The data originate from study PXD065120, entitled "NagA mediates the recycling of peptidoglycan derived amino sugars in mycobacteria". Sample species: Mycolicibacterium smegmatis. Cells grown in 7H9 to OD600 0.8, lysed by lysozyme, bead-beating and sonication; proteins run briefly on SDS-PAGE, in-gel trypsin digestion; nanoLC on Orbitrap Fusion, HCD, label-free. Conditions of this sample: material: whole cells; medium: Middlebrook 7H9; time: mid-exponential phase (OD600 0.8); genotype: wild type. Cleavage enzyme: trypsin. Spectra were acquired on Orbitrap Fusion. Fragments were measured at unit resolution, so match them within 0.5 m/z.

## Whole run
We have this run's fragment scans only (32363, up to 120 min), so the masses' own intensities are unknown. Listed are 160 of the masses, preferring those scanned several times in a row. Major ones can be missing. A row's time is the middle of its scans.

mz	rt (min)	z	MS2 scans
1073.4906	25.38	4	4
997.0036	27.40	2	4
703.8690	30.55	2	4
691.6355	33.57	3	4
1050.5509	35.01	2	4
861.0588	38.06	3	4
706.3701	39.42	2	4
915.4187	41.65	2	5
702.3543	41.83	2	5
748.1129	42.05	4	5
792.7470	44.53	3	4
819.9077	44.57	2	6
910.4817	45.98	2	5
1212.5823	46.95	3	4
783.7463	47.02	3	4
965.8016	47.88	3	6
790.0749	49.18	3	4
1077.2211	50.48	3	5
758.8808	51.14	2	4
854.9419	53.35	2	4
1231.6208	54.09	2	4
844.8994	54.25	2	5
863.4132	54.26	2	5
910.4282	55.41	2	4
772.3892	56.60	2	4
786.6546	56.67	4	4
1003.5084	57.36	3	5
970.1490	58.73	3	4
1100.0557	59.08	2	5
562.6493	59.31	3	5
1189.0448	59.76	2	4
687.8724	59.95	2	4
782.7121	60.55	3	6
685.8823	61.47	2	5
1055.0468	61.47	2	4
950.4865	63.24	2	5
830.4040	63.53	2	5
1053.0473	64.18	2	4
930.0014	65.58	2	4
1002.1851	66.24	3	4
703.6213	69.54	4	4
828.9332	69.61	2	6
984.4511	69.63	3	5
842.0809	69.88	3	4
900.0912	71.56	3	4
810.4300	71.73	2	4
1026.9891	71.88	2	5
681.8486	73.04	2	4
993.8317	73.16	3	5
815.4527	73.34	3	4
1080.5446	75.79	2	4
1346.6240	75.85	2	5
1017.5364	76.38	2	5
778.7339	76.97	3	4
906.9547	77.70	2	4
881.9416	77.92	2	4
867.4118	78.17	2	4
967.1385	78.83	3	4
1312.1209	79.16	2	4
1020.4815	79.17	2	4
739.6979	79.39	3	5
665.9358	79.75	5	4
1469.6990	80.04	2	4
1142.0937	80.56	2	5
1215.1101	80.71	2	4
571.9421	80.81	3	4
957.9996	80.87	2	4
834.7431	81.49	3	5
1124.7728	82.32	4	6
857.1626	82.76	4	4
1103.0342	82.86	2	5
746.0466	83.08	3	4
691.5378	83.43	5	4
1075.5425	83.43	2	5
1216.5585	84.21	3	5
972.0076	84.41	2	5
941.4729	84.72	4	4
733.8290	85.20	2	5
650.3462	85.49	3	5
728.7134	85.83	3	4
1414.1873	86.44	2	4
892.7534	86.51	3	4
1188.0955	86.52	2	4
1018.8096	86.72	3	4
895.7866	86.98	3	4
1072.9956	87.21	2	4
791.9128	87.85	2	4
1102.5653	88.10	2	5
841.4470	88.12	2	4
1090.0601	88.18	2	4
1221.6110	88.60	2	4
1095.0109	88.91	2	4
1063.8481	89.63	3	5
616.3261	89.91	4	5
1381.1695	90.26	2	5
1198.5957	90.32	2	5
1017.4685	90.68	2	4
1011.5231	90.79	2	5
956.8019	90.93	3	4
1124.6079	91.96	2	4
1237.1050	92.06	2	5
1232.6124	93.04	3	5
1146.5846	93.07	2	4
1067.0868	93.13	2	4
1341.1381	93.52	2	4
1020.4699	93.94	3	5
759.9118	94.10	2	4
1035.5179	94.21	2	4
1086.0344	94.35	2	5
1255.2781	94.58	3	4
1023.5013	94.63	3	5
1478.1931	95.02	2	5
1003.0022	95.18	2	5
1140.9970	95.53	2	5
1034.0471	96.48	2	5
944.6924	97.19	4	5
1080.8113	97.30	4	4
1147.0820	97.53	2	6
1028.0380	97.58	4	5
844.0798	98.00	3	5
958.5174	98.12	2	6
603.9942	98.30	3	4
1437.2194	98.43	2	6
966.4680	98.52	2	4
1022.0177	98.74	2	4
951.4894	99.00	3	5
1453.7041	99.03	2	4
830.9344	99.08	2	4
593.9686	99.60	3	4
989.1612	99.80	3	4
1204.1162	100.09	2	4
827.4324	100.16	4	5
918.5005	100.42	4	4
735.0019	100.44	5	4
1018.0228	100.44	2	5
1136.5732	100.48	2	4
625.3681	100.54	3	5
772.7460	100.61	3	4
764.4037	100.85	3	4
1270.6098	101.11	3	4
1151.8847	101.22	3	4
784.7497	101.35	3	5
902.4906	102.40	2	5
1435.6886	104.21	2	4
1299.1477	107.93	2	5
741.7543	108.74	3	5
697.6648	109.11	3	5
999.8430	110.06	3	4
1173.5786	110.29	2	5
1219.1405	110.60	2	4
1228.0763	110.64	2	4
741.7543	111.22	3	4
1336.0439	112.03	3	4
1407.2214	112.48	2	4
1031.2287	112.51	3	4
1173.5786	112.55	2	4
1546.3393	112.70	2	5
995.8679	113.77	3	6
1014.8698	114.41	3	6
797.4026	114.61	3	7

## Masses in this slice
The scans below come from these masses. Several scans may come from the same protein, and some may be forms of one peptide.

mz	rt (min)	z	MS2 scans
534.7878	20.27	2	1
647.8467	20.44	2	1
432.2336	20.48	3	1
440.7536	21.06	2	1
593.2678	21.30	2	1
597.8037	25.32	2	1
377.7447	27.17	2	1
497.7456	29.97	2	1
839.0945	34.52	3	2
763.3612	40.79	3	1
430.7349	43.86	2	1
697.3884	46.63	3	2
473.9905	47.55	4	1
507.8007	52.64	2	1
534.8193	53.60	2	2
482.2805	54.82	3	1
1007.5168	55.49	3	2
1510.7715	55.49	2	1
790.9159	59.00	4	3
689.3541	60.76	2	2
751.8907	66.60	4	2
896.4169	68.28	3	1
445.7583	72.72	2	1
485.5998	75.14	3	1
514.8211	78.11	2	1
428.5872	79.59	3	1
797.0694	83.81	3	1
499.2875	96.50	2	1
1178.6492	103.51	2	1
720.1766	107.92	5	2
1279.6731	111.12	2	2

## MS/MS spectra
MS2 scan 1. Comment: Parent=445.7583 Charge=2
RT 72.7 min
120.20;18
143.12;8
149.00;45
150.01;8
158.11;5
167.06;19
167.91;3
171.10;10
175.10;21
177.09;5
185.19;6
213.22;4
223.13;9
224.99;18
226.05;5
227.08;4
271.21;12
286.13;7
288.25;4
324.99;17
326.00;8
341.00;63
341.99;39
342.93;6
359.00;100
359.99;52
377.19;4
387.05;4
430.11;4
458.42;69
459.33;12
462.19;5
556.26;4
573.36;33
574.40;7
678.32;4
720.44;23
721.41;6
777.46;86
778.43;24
Peptide call: IGFDGLLR
Confidence: confident
Protein: Exopolyphosphatase 2 (MSMEG_5413, A0R3B6)
Matched peaks:
y1: 175.10
y2: 288.25
y4: 458.42
y5: 573.36
y6: 720.44
y7: 777.46
b2: 171.10
y1-NH3: 158.11
y2-NH3: 271.21
y5-NH3: 556.26
a2: 143.12
a5: 462.19
imm. F: 120.20
y4 iso1: 459.33
y5 iso1: 574.40
y6 iso1: 721.41
y7 iso1: 778.43

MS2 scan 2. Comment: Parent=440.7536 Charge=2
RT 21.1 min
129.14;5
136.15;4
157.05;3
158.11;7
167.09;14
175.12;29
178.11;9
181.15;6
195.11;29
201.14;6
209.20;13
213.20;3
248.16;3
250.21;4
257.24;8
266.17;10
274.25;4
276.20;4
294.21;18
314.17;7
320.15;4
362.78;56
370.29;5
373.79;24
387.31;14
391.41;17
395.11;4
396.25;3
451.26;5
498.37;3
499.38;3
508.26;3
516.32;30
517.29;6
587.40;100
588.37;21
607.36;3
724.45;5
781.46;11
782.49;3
Peptide call: VGHAEIVR
Confidence: confident
Protein: Exodeoxyribonuclease III protein XthA (xthA, I7F6R7)
Matched peaks:
y1: 175.12
y2: 274.25
y3: 387.31
y4: 516.32
y5: 587.40
y6: 724.45
y6^2: 362.78
y7: 781.46
y7^2: 391.41
b3: 294.21
b6: 607.36
y1-NH3: 158.11
y2-NH3: 257.24
y3-NH3: 370.29
y4-H2O: 498.37
b3-H2O: 276.20
a2: 129.14
a3: 266.17
y4 iso1: 517.29
y5 iso1: 588.37
y7 iso1: 782.49

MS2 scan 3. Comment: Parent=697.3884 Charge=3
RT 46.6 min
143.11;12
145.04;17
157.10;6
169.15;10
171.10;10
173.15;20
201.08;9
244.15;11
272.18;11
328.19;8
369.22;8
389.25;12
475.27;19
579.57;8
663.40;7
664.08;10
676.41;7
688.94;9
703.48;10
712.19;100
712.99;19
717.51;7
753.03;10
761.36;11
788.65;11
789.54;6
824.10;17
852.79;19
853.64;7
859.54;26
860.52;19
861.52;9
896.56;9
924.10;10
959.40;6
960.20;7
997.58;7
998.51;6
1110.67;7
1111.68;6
Peptide call: GIESPALPPAPAPQRPAAPPR
Confidence: probable
Protein: Alpha-keto-acid decarboxylase (kdc, A0R480)
Matched peaks:
y2: 272.18
y11^2: 579.57
y13^2: 663.40
y14^2: 712.19
y14^3: 475.27
b2: 171.10
b14^2: 664.08
y1-H2O: 157.10
a2: 143.11
y17^2 or b18-H2O^2: 852.79

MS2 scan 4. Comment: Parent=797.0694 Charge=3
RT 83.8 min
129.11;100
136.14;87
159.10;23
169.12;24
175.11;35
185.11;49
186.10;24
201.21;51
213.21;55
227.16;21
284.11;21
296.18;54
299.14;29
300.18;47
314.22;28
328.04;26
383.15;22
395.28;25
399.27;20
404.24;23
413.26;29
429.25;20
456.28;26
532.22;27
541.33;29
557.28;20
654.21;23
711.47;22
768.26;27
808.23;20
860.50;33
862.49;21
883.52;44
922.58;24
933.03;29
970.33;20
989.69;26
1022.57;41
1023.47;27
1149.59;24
Peptide call: TPDDQILALDGKVTLDEN[Deamidated]AGFR
Confidence: possible
Protein: Succinate--CoA ligase [ADP-forming] subunit beta (sucC, A0R3M4), if the peptide is right
Matched peaks:
y1: 175.11
y8: 922.58
y14^2: 768.26
y16^2: 860.50
b3: 314.22
b4: 429.25
b5: 557.28
b18^2: 970.33
b3-H2O: 296.18

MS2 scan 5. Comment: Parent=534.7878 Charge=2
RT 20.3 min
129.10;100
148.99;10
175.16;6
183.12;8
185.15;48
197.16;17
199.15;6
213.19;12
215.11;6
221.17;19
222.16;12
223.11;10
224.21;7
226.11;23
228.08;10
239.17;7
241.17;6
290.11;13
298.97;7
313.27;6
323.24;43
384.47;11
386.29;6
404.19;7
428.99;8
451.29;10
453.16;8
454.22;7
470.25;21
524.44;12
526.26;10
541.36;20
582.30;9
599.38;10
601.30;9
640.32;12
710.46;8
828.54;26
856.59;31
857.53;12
Peptide call: VLSEVHEQK
Confidence: confident
Protein: Alpha-keto-acid decarboxylase (kdc, A0R480)
Matched peaks:
y3: 404.19
y4: 541.36
y5: 640.32
y7: 856.59
b2: 213.19
y1-H2O: 129.10
y3-H2O: 386.29
a2: 185.15
y7 iso1: 857.53

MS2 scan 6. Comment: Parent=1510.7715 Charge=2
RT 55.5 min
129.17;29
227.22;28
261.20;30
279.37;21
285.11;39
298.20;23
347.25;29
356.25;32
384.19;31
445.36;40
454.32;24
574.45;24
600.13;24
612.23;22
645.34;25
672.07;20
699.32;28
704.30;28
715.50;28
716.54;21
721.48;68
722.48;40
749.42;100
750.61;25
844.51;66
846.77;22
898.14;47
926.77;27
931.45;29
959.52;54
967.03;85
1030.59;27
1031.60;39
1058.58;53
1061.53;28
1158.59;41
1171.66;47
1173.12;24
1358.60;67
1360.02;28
Peptide call: ILAEANHPLVIQAETM[Oxidation]DAGADKAAELANK
Confidence: confident
Protein: Succinate--CoA ligase [ADP-forming] subunit beta (sucC, A0R3M4)
Matched peaks:
y2: 261.20
y4: 445.36
y5: 574.45
y6: 645.34
y8: 844.51
y10: 1030.59
y12: 1158.59
b2: 227.22
b3: 298.20
b6: 612.23
b7: 749.42
b10: 1058.58
b11: 1171.66
y1-H2O: 129.17
y7-NH3: 699.32
a9: 931.45
y9 or b9: 959.52
y20^2 or b20^2: 1031.60
b7 iso1: 750.61

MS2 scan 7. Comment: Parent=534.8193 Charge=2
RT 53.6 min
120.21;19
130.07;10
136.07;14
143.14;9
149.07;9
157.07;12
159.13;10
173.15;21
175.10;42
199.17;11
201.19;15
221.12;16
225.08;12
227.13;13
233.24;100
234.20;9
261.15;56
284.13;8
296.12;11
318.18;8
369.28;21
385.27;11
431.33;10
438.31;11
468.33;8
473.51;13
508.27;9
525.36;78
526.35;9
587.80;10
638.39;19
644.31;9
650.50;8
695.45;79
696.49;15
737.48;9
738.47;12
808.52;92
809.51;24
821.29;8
Peptide call: FLLGIGVGHR
Confidence: confident
Protein: Luciferase-like domain-containing protein (MSMEG_1514, A0QSK8)
Matched peaks:
y1: 175.10
y3: 369.28
y4: 468.33
y5: 525.36
y6: 638.39
y7: 695.45
y8: 808.52
b2: 261.15
b4: 431.33
y1-H2O: 157.07
y5-NH3: 508.27
a2: 233.24
y7 iso1: 696.49
y8 iso1: 809.51

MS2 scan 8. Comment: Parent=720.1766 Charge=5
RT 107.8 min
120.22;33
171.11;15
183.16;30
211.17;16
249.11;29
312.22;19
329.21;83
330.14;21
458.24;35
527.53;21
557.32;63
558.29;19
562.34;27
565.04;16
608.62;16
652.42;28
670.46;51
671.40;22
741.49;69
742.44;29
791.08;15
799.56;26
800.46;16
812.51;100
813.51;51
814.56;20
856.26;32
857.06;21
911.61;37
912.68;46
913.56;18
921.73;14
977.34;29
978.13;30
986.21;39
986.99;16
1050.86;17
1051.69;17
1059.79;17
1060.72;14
Peptide call: QHYAEHADKPFFGSLLEFITSGPLVAAIVEGPR
Confidence: probable
Protein: Nucleoside diphosphate kinase (ndk, O85501)
Matched peaks:
y3: 329.21
y4: 458.24
y5: 557.32
y6: 670.46
y7: 741.49
y8: 812.51
y9: 911.61
b16^2: 921.73
b17^2: 986.21
b18^2: 1059.79
y3-NH3: 312.22
y6-H2O: 652.42
b2-NH3: 249.11
b16-H2O^2: 912.68
imm. F: 120.22
y5 iso1: 558.29
y6 iso1: 671.40
y7 iso1: 742.44
y8 iso1: 813.51

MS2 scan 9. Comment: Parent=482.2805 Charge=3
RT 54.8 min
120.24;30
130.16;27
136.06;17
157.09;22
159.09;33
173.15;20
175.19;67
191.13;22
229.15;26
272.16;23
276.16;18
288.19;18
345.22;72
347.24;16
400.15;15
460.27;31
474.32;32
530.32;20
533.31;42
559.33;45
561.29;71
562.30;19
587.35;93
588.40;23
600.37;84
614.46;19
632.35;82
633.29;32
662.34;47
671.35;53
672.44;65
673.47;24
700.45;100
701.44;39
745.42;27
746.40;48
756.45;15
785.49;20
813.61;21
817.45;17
Peptide call: RPGYLLIATDVAR
Confidence: confident
Protein: Alpha-keto-acid decarboxylase (kdc, A0R480)
Matched peaks:
y1: 175.19
y3: 345.22
y3^2: 173.15
y4: 460.27
y5: 561.29
y6: 632.35
y7: 745.42
b4: 474.32
b5: 587.35
b6: 700.45
b7: 813.61
b11^2: 600.37
y1-H2O: 157.09
y2-NH3: 229.15
imm. Y: 136.06
y5 iso1: 562.30
b5 iso1: 588.40
y6 iso1: 633.29
b6 iso1: 701.44

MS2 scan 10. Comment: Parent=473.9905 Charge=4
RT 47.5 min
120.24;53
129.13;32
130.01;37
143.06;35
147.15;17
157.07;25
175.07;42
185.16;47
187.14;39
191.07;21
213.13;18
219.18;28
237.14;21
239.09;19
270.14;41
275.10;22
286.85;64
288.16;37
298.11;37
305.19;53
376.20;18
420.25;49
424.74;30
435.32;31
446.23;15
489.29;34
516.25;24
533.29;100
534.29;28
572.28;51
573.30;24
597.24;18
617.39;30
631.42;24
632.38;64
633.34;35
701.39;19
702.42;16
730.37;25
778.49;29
Peptide call: IVHHTLGDGDFEHFLR
Confidence: confident
Protein: Alpha-keto-acid decarboxylase (kdc, A0R480)
Matched peaks:
y1: 175.07
y2: 288.16
y3: 435.32
y4: 572.28
y4^2: 286.85
y6^2: 424.74
b2: 213.13
y1-H2O: 157.07
y2-H2O: 270.14
a2: 185.16
y10^2 or b11^2: 597.24
y5 or b6: 701.39
imm. F: 120.24
y4 iso1: 573.30

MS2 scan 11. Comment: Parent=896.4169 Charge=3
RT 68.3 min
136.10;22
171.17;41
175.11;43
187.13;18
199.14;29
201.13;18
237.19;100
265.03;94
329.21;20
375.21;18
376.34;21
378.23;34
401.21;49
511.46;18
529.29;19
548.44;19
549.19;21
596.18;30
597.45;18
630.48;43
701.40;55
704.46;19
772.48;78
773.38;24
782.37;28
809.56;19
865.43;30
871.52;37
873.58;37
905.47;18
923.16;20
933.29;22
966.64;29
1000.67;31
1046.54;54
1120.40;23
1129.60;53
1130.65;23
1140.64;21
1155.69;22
Peptide call: TYLAM[Oxidation]C[Carbamidomethyl]SVEGGMEIEEVAATKPER
Confidence: confident
Protein: Succinate--CoA ligase [ADP-forming] subunit beta (sucC, A0R3M4)
Matched peaks:
y1: 175.11
y3: 401.21
y3^2: 201.13
y4: 529.29
y5: 630.48
y6: 701.40
y7: 772.48
y8: 871.52
y9: 1000.67
y10: 1129.60
y16^2: 873.58
y17^2: 923.16
y18^2: 966.64
y19^2: 1046.54
y20^2: 1120.40
y21^2: 1155.69
b3: 378.23
b5: 596.18
a2: 237.19
b2 or y4^2: 265.03
imm. Y: 136.10
y7 iso1: 773.38
y10 iso1: 1130.65

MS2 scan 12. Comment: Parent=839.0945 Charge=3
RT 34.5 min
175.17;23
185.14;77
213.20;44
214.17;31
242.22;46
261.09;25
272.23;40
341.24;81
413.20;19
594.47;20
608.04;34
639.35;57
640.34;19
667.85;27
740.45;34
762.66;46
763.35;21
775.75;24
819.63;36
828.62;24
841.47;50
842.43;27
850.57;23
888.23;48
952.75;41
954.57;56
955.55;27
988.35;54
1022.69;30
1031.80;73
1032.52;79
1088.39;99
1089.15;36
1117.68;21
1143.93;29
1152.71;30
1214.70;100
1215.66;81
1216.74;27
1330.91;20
Peptide call: VLQLSAEHSAGAHPYLTTPEHTR
Confidence: confident
Protein: Luciferase-like domain-containing protein (MSMEG_1514, A0QSK8)
Matched peaks:
y1: 175.17
y3: 413.20
y5: 639.35
y6: 740.45
y7: 841.47
y8: 954.57
y9: 1117.68
y10: 1214.70
y10^2: 608.04
y15^2: 819.63
y16^2: 888.23
y17^2: 952.75
y18^2: 988.35
y19^2: 1031.80
y20^2: 1088.39
b2: 213.20
b3: 341.24
b6-H2O: 594.47
a2: 185.14
a8: 850.57
y5 iso1: 640.34
y7 iso1: 842.43
y8 iso1: 955.55
y10 iso1: 1215.66

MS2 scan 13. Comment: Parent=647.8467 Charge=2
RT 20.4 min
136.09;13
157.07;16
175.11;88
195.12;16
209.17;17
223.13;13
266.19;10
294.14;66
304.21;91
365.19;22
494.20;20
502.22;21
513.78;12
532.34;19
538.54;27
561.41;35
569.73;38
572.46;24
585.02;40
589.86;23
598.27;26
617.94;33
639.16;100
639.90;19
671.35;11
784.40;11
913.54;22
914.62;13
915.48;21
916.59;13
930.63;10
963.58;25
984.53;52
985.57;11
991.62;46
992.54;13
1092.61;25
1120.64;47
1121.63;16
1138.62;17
Relative to scan 2, this peptide measures about 414.19 Da heavier. Shared peaks include that scan's b3 and y1. Shifted by that mass, divided by the ion's charge: that scan's y4 to 930.63 (y7 here), y6 to 1138.62 (y9 here), y6^2 to 569.73 (y9^2 here), y7^2 to 598.27 (y10^2 here).
Peptide call: VGHAEIVREER
Confidence: confident
Protein: Exodeoxyribonuclease III protein XthA (xthA, I7F6R7)
Matched peaks:
y1: 175.11
y2: 304.21
y7: 930.63
y9: 1138.62
y9^2: 569.73
y10^2: 598.27
b2: 157.07
b3: 294.14
b4: 365.19
b5: 494.20
b9: 991.62
b10: 1120.64
y5-NH3: 671.35
y6-NH3: 784.40
y7-NH3: 913.54
y8-NH3: 984.53
a3: 266.19
a9: 963.58
a10: 1092.61
p-H2O^2: 639.16
y7-NH3 iso1: 914.62
y8-NH3 iso1: 985.57
b9 iso1: 992.54
b10 iso1: 1121.63

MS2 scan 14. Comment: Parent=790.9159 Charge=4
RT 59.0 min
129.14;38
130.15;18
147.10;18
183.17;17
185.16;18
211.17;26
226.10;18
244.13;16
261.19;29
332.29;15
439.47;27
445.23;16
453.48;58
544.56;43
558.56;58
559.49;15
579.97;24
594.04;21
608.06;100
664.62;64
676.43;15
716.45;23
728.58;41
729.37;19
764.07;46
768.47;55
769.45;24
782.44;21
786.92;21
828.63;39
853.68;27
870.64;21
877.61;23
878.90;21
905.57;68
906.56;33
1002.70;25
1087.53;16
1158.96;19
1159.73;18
Peptide call: RILAEANHPLVIQAETMDAGADKAAELANK
Confidence: confident
Protein: Succinate--CoA ligase [ADP-forming] subunit beta (sucC, A0R3M4)
Matched peaks:
y1: 147.10
y2: 261.19
y3: 332.29
y4: 445.23
y7: 716.45
y11: 1087.53
y11^2: 544.56
y12^2: 579.97
y17^2: 853.68
b7: 768.47
b8: 905.57
b8^2: 453.48
b10^2: 558.56
b11^2: 608.06
b12^2: 664.62
b13^2: 728.58
b14^2: 764.07
b15^2: 828.63
b16^2: 878.90
b22^2: 1158.96
y2-NH3: 244.13
a1 or y1-H2O: 129.14
b7 iso1: 769.45
b8 iso1: 906.56

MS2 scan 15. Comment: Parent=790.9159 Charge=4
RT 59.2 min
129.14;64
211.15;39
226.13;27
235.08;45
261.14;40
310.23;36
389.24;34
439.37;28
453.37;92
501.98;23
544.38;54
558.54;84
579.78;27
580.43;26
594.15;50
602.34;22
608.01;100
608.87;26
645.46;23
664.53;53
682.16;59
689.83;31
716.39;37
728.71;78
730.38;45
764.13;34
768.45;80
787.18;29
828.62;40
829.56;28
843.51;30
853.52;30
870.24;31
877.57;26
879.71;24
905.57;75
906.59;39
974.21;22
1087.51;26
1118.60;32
The same precursor as scan 14 and at about the same time. Shared peaks include that scan's b14^2, b15^2, y2, y7, y11, y11^2, y12^2 and y17^2.
Peptide call: RILAEANHPLVIQAETMDAGADKAAELANK
Confidence: confident
Protein: Succinate--CoA ligase [ADP-forming] subunit beta (sucC, A0R3M4)
Matched peaks:
y2: 261.14
y6: 645.46
y7: 716.39
y11: 1087.51
y11^2: 544.38
y12^2: 579.78
y17^2: 853.52
y19^2: 974.21
b7: 768.45
b8: 905.57
b8^2: 453.37
b9^2: 501.98
b10^2: 558.54
b11^2: 608.01
b12^2: 664.53
b13^2: 728.71
b14^2: 764.13
b15^2: 828.62
a8: 877.57
a1 or y1-H2O: 129.14
b8 iso1: 906.59

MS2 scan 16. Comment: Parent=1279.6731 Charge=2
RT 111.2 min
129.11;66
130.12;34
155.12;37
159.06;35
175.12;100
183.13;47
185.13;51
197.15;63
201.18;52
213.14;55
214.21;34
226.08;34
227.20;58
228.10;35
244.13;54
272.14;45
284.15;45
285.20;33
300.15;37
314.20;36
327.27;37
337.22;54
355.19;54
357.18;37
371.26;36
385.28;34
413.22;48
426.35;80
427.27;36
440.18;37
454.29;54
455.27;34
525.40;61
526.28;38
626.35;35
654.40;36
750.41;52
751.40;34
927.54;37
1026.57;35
Peptide call: KLLVAEASDIAEEYYISFLLDR
Confidence: probable
Protein: Succinate--CoA ligase [ADP-forming] subunit beta (sucC, A0R3M4)
Matched peaks:
y1: 175.12
y6: 750.41
y8: 1026.57
b3: 355.19
b4: 454.29
b5: 525.40
b6: 654.40
b9: 927.54
b3-H2O: 337.22
a3: 327.27

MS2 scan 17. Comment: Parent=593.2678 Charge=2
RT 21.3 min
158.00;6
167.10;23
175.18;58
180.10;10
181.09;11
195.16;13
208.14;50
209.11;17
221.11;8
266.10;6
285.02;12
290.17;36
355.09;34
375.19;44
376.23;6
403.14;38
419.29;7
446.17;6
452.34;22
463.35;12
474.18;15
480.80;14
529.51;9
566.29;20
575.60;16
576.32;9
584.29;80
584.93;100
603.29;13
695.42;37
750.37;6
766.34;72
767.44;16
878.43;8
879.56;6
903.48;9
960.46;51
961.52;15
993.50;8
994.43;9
Peptide call: QPGHAEFEDR
Confidence: confident
Protein: Succinate--CoA ligase [ADP-forming] subunit beta (sucC, A0R3M4)
Matched peaks:
y1: 175.18
y2: 290.17
y3: 419.29
y4: 566.29
y5: 695.42
y6: 766.34
y7: 903.48
y7^2: 452.34
y8: 960.46
y8^2: 480.80
y9^2: 529.51
y1-NH3: 158.00
b2-H2O: 208.14
b3-NH3: 266.10
b4-NH3: 403.14
b5-NH3: 474.18
b6-NH3: 603.29
b7-NH3: 750.37
b8-H2O: 878.43
b9-H2O: 993.50
b9-NH3: 994.43
p-H2O^2: 584.29
y8 iso1: 961.52

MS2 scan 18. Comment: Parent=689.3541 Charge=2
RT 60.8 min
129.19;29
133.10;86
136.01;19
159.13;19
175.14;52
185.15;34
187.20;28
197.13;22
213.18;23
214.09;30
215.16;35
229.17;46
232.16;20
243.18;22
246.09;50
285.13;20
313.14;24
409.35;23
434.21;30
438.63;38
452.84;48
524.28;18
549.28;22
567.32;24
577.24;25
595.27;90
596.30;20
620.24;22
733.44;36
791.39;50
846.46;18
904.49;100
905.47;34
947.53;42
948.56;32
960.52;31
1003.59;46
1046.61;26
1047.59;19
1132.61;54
Peptide call: SPSDHAPVLVELN
Confidence: confident
Protein: Exodeoxyribonuclease III protein XthA (xthA, I7F6R7)
Matched peaks:
y1: 133.10
y2: 246.09
b2: 185.15
b5: 524.28
b6: 595.27
b8: 791.39
b9: 904.49
b9^2: 452.84
b10: 1003.59
b11: 1132.61
b6-H2O: 577.24
b6 iso1: 596.30
b9 iso1: 905.47

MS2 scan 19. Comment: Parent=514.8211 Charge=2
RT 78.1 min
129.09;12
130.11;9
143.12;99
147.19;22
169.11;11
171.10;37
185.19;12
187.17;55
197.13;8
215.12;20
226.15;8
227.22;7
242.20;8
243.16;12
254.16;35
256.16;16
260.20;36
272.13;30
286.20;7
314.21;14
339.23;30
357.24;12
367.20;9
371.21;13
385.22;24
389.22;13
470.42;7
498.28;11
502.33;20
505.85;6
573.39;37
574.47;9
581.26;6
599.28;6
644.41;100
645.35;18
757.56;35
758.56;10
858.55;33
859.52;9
Peptide call: GLTLAALELK
Confidence: confident
Protein: Nucleoside diphosphate kinase (ndk, O85501)
Matched peaks:
y1: 147.19
y2: 260.20
y3: 389.22
y4: 502.33
y5: 573.39
y6: 644.41
y7: 757.56
y8: 858.55
b2: 171.10
b3: 272.13
b4: 385.22
y1-H2O: 129.09
y2-H2O: 242.20
y2-NH3: 243.16
y3-H2O: 371.21
b3-H2O: 254.16
b4-H2O: 367.20
a2: 143.12
a4: 357.24
p-H2O^2: 505.85
y5 iso1: 574.47
y6 iso1: 645.35
y7 iso1: 758.56
y8 iso1: 859.52

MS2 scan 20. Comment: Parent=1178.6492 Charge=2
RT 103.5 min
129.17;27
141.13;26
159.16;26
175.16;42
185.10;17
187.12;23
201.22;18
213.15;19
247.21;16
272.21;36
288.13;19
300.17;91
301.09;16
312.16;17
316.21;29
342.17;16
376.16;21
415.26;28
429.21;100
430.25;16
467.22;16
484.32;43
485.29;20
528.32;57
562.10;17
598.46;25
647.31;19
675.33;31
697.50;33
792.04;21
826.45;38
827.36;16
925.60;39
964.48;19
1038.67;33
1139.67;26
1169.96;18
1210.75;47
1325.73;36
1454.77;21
Peptide call: LWEVFVKEDATLVEVNPLVR
Confidence: confident
Protein: Succinate--CoA ligase [ADP-forming] subunit beta (sucC, A0R3M4)
Matched peaks:
y1: 175.16
y4: 484.32
y5: 598.46
y6: 697.50
y7: 826.45
y8: 925.60
y9: 1038.67
y10: 1139.67
y11: 1210.75
y12: 1325.73
y13: 1454.77
y14^2: 792.04
y17^2: 964.48
b2: 300.17
b3: 429.21
b4: 528.32
b5: 675.33
y4-NH3: 467.22
a2: 272.21
a5: 647.31
p-H2O^2: 1169.96
imm. W: 159.16
b3 iso1: 430.25
y7 iso1: 827.36

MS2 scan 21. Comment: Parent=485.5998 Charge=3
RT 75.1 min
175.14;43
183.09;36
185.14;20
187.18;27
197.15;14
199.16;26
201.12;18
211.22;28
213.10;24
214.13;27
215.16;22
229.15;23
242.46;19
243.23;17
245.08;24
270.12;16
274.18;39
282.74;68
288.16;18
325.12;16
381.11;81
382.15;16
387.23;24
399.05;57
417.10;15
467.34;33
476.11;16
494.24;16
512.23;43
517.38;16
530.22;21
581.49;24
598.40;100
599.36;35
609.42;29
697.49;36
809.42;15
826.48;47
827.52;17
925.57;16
Compared with scan 20, the neutral mass is about 901.51 Da lighter. Shared peaks include scan 20's y1, y5, y6, y7 and y8.
Peptide call: EDATLVEVNPLVR
Confidence: confident
Protein: Succinate--CoA ligase [ADP-forming] subunit beta (sucC, A0R3M4)
Matched peaks:
y1: 175.14
y2: 274.18
y3: 387.23
y5: 598.40
y6: 697.49
y7: 826.48
y8: 925.57
b2: 245.08
b4: 417.10
b5: 530.22
y4-NH3: 467.34
y7-NH3: 809.42
b5-H2O: 512.23
a3: 288.16
y5 iso1: 599.36
y7 iso1: 827.52

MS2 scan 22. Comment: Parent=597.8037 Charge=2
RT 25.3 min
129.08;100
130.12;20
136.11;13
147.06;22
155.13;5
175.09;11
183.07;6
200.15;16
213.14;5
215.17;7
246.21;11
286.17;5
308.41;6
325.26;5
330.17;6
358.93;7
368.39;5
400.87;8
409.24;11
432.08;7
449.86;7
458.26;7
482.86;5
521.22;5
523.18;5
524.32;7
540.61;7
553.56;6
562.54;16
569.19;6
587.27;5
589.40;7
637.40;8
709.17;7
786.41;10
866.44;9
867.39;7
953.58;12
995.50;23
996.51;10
Peptide call: AKENDLN[Deamidated]YVK
Confidence: probable
Other candidates: AKEN[Deamidated]DLNYVK (unlikely)
Same sequence; the site is what is uncertain.
Protein: Succinate--CoA ligase [ADP-forming] subunit beta (sucC, A0R3M4)
Matched peaks for the first candidate:
y1: 147.06
y2: 246.21
y3: 409.24
y4: 524.32
y5: 637.40
y7: 866.44
y8: 995.50
y9^2: 562.54
b2: 200.15
b7: 786.41
y1-H2O: 129.08
b2-NH3: 183.07
imm. Y: 136.11
y8 iso1: 996.51

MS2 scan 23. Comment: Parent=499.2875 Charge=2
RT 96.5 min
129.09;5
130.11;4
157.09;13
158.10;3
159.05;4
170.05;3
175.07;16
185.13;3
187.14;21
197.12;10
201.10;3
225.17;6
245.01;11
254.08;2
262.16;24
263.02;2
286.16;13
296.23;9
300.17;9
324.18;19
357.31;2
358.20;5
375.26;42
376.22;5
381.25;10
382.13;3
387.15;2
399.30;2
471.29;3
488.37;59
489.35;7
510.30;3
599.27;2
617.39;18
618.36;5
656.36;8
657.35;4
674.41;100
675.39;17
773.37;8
Peptide call: [Gln->pyro-Glu]-QLVGEILSR
Confidence: confident
Protein: Nucleoside diphosphate kinase (ndk, O85501)
Matched peaks:
y1: 175.07
y2: 262.16
y3: 375.26
y4: 488.37
y5: 617.39
y6: 674.41
y7: 773.37
b2: 225.17
b3: 324.18
b4: 381.25
b5: 510.30
y1-H2O: 157.09
y3-H2O: 357.31
y3-NH3: 358.20
y4-NH3: 471.29
y5-H2O^2: 300.17
y6-H2O: 656.36
a2: 197.12
a3: 296.23
y4^2 or y2-NH3: 245.01
y3 iso1: 376.22
b4 iso1: 382.13
y4 iso1: 489.35
y5 iso1: 618.36
y6 iso1: 675.39

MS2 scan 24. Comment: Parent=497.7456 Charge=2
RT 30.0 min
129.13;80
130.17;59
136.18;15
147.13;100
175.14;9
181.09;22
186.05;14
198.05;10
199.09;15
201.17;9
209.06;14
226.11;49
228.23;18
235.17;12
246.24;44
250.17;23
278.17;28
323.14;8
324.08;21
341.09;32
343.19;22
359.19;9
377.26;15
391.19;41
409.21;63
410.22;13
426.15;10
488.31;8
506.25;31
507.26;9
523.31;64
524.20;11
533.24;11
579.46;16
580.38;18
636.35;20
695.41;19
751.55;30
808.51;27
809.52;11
Compared with scan 22, this peptide measures about 200.12 Da lighter. The peaks in common include that scan's y1, y2 and y3.
Peptide call: ENDLNYVK
Confidence: confident
Protein: Succinate--CoA ligase [ADP-forming] subunit beta (sucC, A0R3M4)
Matched peaks:
y1: 147.13
y2: 246.24
y3: 409.21
y4: 523.31
y5: 636.35
y6: 751.55
b3: 359.19
y1-H2O: 129.13
y2-H2O: 228.23
y3-H2O: 391.19
y4-NH3: 506.25
b2-H2O: 226.11
b3-H2O: 341.09
imm. Y: 136.18
y3 iso1: 410.22
y4-NH3 iso1: 507.26
y4 iso1: 524.20

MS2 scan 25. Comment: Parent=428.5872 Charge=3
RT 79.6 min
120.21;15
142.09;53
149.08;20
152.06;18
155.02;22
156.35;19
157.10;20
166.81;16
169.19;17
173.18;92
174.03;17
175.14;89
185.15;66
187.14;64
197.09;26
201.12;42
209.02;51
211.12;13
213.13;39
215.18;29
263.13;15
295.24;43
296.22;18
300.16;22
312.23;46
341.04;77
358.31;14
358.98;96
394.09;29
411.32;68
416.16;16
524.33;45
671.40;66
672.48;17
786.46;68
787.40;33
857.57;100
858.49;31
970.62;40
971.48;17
Peptide call: LTVLADFLVHR
Confidence: confident
Protein: Alpha-keto-acid decarboxylase (kdc, A0R480)
Matched peaks:
y1: 175.14
y2: 312.23
y3: 411.32
y4: 524.33
y5: 671.40
y6: 786.46
y6^2: 394.09
y7: 857.57
y8: 970.62
b2: 215.18
b2-H2O: 197.09
a2: 187.14
y6^3 or y4^2: 263.13
imm. F: 120.21
y5 iso1: 672.48
y6 iso1: 787.40
y7 iso1: 858.49
y8 iso1: 971.48

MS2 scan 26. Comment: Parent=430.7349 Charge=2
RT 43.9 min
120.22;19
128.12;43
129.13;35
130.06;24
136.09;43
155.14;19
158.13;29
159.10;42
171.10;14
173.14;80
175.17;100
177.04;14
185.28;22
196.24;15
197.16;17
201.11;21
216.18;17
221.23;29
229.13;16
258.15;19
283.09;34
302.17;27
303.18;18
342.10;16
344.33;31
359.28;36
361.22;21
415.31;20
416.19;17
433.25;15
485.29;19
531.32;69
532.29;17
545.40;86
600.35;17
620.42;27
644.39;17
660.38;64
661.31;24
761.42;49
Peptide call: VTDWLAR
Confidence: confident
Protein: Exodeoxyribonuclease III protein XthA (xthA, I7F6R7)
Matched peaks:
y1: 175.17
y3: 359.28
y4: 545.40
y5: 660.38
y6: 761.42
b2: 201.11
y1-NH3: 158.13
y2-NH3: 229.13
a2: 173.14
imm. W: 159.10
y5 iso1: 661.31

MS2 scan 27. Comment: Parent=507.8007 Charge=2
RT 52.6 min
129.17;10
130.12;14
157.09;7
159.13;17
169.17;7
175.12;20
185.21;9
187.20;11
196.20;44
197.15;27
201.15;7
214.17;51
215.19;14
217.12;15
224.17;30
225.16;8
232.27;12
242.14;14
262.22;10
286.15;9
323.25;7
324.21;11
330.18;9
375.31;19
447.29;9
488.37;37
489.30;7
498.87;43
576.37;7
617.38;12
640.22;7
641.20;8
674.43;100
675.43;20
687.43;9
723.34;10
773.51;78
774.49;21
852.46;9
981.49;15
Against scan 23, the neutral mass is about 17.03 Da heavier. Shared peaks include that scan's y1, y2, y3, y4, y5, y6 and y7. Shifted by that mass: that scan's b2 to 242.14.
Peptide call: QLVGEILSR
Confidence: confident
Protein: Nucleoside diphosphate kinase (ndk, O85501)
Matched peaks:
y1: 175.12
y2: 262.22
y3: 375.31
y4: 488.37
y5: 617.38
y6: 674.43
y7: 773.51
b2: 242.14
b6: 640.22
y1-H2O: 157.09
b2-H2O: 224.17
b3-H2O: 323.25
b3-NH3: 324.21
a2: 214.17
p-H2O^2: 498.87
y4 iso1: 489.30
y6 iso1: 675.43
y7 iso1: 774.49

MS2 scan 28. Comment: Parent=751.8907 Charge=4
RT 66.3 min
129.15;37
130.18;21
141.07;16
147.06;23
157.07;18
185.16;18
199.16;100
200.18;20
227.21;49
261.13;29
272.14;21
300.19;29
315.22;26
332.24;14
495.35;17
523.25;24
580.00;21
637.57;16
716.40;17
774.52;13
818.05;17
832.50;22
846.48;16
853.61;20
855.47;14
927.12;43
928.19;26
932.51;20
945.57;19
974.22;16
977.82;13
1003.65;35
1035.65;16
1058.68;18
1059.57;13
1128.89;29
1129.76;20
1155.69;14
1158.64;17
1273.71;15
Relative to scan 6, the neutral mass is about 15.99 Da lighter. Recurring here: scan 6's b2, b10, y2 and y12.
Peptide call: ILAEANHPLVIQAETMDAGADKAAELANK
Confidence: probable
Protein: Succinate--CoA ligase [ADP-forming] subunit beta (sucC, A0R3M4)
Matched peaks:
y1: 147.06
y2: 261.13
y3: 332.24
y7: 716.40
y12: 1158.64
y12^2: 580.00
y13: 1273.71
y13^2: 637.57
y16^2: 818.05
y17^2: 853.61
y19^2: 974.22
y22^2: 1128.89
y27^3: 927.12
b2: 227.21
b8: 846.48
b10: 1058.68
y1-H2O: 129.15
y3-NH3: 315.22
a2: 199.16
b10 iso1: 1059.57

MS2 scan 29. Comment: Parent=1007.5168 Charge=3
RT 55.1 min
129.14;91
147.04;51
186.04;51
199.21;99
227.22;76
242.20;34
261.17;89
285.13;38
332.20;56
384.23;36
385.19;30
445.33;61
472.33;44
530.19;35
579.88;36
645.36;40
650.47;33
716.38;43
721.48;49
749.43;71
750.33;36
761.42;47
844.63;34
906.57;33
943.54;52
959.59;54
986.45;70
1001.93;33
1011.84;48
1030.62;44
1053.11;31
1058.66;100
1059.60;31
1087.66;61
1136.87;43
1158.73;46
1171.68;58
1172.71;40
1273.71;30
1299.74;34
The same neutral mass as scan 6, in a different charge state and at about the same time. Recurring here: scan 6's b10, b11, y2, y4, y6, y8, y10 and y12.
Peptide call: ILAEANHPLVIQAETM[Oxidation]DAGADKAAELANK
Confidence: confident
Protein: Succinate--CoA ligase [ADP-forming] subunit beta (sucC, A0R3M4)
Matched peaks:
y1: 147.04
y2: 261.17
y3: 332.20
y4: 445.33
y6: 645.36
y7: 716.38
y8: 844.63
y10: 1030.62
y11: 1087.66
y12: 1158.73
y12^2: 579.88
y13: 1273.71
y15^2: 761.42
y22^2: 1136.87
b2: 227.22
b7: 749.43
b10: 1058.66
b11: 1171.68
b12: 1299.74
b12^2: 650.47
y1-H2O: 129.14
a2: 199.21
y9 or b9: 959.59
p-H2O^3: 1001.93
b7 iso1: 750.33
b10 iso1: 1059.60
b11 iso1: 1172.71

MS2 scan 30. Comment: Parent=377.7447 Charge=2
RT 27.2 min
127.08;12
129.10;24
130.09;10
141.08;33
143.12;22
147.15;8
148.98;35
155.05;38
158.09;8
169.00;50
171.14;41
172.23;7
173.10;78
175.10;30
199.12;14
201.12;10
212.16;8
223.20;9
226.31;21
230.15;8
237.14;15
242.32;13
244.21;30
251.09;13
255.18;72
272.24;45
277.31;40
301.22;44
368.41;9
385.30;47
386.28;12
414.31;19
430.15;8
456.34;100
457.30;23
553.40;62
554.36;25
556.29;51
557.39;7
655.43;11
Peptide call: VVAALGPK
Confidence: confident
Protein: Luciferase-like domain-containing protein (MSMEG_1514, A0QSK8)
Matched peaks:
y1: 147.15
y2: 244.21
y3: 301.22
y4: 414.31
y6: 556.29
y7: 655.43
b2: 199.12
y1-H2O: 129.10
a2: 171.14
a3: 242.32
y6 iso1: 557.39

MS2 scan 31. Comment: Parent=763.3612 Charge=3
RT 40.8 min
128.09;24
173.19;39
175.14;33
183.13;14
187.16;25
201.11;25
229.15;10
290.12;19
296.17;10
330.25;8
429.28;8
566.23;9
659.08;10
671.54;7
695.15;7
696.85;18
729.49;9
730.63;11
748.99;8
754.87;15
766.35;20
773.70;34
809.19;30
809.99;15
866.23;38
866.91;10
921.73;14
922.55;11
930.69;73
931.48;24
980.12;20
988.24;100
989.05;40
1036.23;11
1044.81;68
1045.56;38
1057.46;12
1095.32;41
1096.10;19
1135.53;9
Relative to scan 17, the neutral mass is about 1102.54 Da heavier. Recurring here: scan 17's y1, y2, y4, y5 and y6.
Peptide call: VTLDENAGFRQPGHAEFEDR
Confidence: confident
Protein: Succinate--CoA ligase [ADP-forming] subunit beta (sucC, A0R3M4)
Matched peaks:
y1: 175.14
y2: 290.12
y4: 566.23
y5: 695.15
y6: 766.35
y9: 1057.46
y11^2: 671.54
y13^2: 773.70
y14^2: 809.19
y15^2: 866.23
y16^2: 930.69
y17^2: 988.24
y17^3: 659.08
y18^2: 1044.81
y18^3: 696.85
y19^2: 1095.32
y19^3: 730.63
b2: 201.11
b4: 429.28
b2-H2O: 183.13
b3-H2O: 296.17
a2: 173.19

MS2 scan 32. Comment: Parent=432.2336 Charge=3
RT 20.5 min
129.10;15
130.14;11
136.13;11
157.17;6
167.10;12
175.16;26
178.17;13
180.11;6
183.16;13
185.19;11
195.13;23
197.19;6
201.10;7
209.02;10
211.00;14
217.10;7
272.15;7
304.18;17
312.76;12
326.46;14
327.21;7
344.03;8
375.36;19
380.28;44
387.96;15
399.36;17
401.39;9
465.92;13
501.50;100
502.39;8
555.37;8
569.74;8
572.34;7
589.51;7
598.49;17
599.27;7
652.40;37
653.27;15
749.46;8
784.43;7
The same neutral mass as scan 13, at another charge and at about the same time. Shared peaks include that scan's y1, y2, y9^2 and y10^2.
Peptide call: VGHAEIVREER
Confidence: confident
Protein: Exodeoxyribonuclease III protein XthA (xthA, I7F6R7)
Matched peaks:
y1: 175.16
y2: 304.18
y3^2: 217.10
y6^2: 401.39
y7^2: 465.92
y8^2: 501.50
y9^2: 569.74
y9^3: 380.28
y10^2: 598.49
y10^3: 399.36
b4^2: 183.16
y4-NH3: 572.34
y6-NH3: 784.43
a2: 129.10

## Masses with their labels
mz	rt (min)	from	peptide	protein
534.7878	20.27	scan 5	VLSEVHEQK	kdc
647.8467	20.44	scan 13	VGHAEIVREER	xthA
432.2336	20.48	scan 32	VGHAEIVREER	xthA
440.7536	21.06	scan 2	VGHAEIVR	xthA
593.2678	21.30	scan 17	QPGHAEFEDR	sucC
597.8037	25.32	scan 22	AKENDLN[Deamidated]YVK (site uncertain)	sucC
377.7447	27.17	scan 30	VVAALGPK	Luciferase-like domain-containing protein (A0QSK8)
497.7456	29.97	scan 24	ENDLNYVK	sucC
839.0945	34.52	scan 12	VLQLSAEHSAGAHPYLTTPEHTR	Luciferase-like domain-containing protein (A0QSK8)
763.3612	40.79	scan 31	VTLDENAGFRQPGHAEFEDR	sucC
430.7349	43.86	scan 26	VTDWLAR	xthA
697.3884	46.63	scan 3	GIESPALPPAPAPQRPAAPPR	kdc
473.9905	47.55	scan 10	IVHHTLGDGDFEHFLR	kdc
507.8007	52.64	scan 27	QLVGEILSR	ndk
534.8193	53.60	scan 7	FLLGIGVGHR	Luciferase-like domain-containing protein (A0QSK8)
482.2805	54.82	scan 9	RPGYLLIATDVAR	kdc
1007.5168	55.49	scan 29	ILAEANHPLVIQAETM[Oxidation]DAGADKAAELANK	sucC
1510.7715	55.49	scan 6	ILAEANHPLVIQAETM[Oxidation]DAGADKAAELANK	sucC
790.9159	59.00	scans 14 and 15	RILAEANHPLVIQAETMDAGADKAAELANK	sucC
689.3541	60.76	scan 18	SPSDHAPVLVELN	xthA
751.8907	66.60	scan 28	ILAEANHPLVIQAETMDAGADKAAELANK	sucC
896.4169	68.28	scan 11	TYLAM[Oxidation]C[Carbamidomethyl]SVEGGMEIEEVAATKPER	sucC
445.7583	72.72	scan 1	IGFDGLLR	Exopolyphosphatase 2 (A0R3B6)
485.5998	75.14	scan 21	EDATLVEVNPLVR	sucC
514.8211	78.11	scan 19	GLTLAALELK	ndk
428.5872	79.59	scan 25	LTVLADFLVHR	kdc
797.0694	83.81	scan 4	TPDDQILALDGKVTLDEN[Deamidated]AGFR (only a guess)	sucC, if the peptide is right
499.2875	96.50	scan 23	[Gln->pyro-Glu]-QLVGEILSR	ndk
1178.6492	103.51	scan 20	LWEVFVKEDATLVEVNPLVR	sucC
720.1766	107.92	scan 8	QHYAEHADKPFFGSLLEFITSGPLVAAIVEGPR	ndk
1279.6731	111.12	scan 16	KLLVAEASDIAEEYYISFLLDR	sucC

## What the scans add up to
- Scans 2, 13, 18, 26 and 32: 4 peptides of Exodeoxyribonuclease III protein XthA (xthA, I7F6R7). These scans cover residues 18-24, 234-244 and 248-260 of its 260 residues.
- Scans 3, 5, 9, 10 and 25: 5 peptides of Alpha-keto-acid decarboxylase (kdc, A0R480). These scans cover residues 114-129, 153-174, 212-222 and 339-359 of its 555 residues.
- Scans 6, 11, 14, 15, 16, 17, 20, 21, 22, 24, 28, 29 and 31: 10 peptides of Succinate--CoA ligase [ADP-forming] subunit beta (sucC, A0R3M4). These scans cover residues 87-108, 112-135, 176-195, 208-227, 237-246 and 358-387 of its 387 residues. Scan 4 may belong here too.
- Scans 7, 12 and 30: 3 peptides of Luciferase-like domain-containing protein (MSMEG_1514, A0QSK8). These scans cover residues 109-118 and 149-179 of its 298 residues.
- Scans 8, 19, 23 and 27: 3 peptides of Nucleoside diphosphate kinase (ndk, O85501). These scans cover residues 17-25, 30-39 and 48-80 of its 139 residues.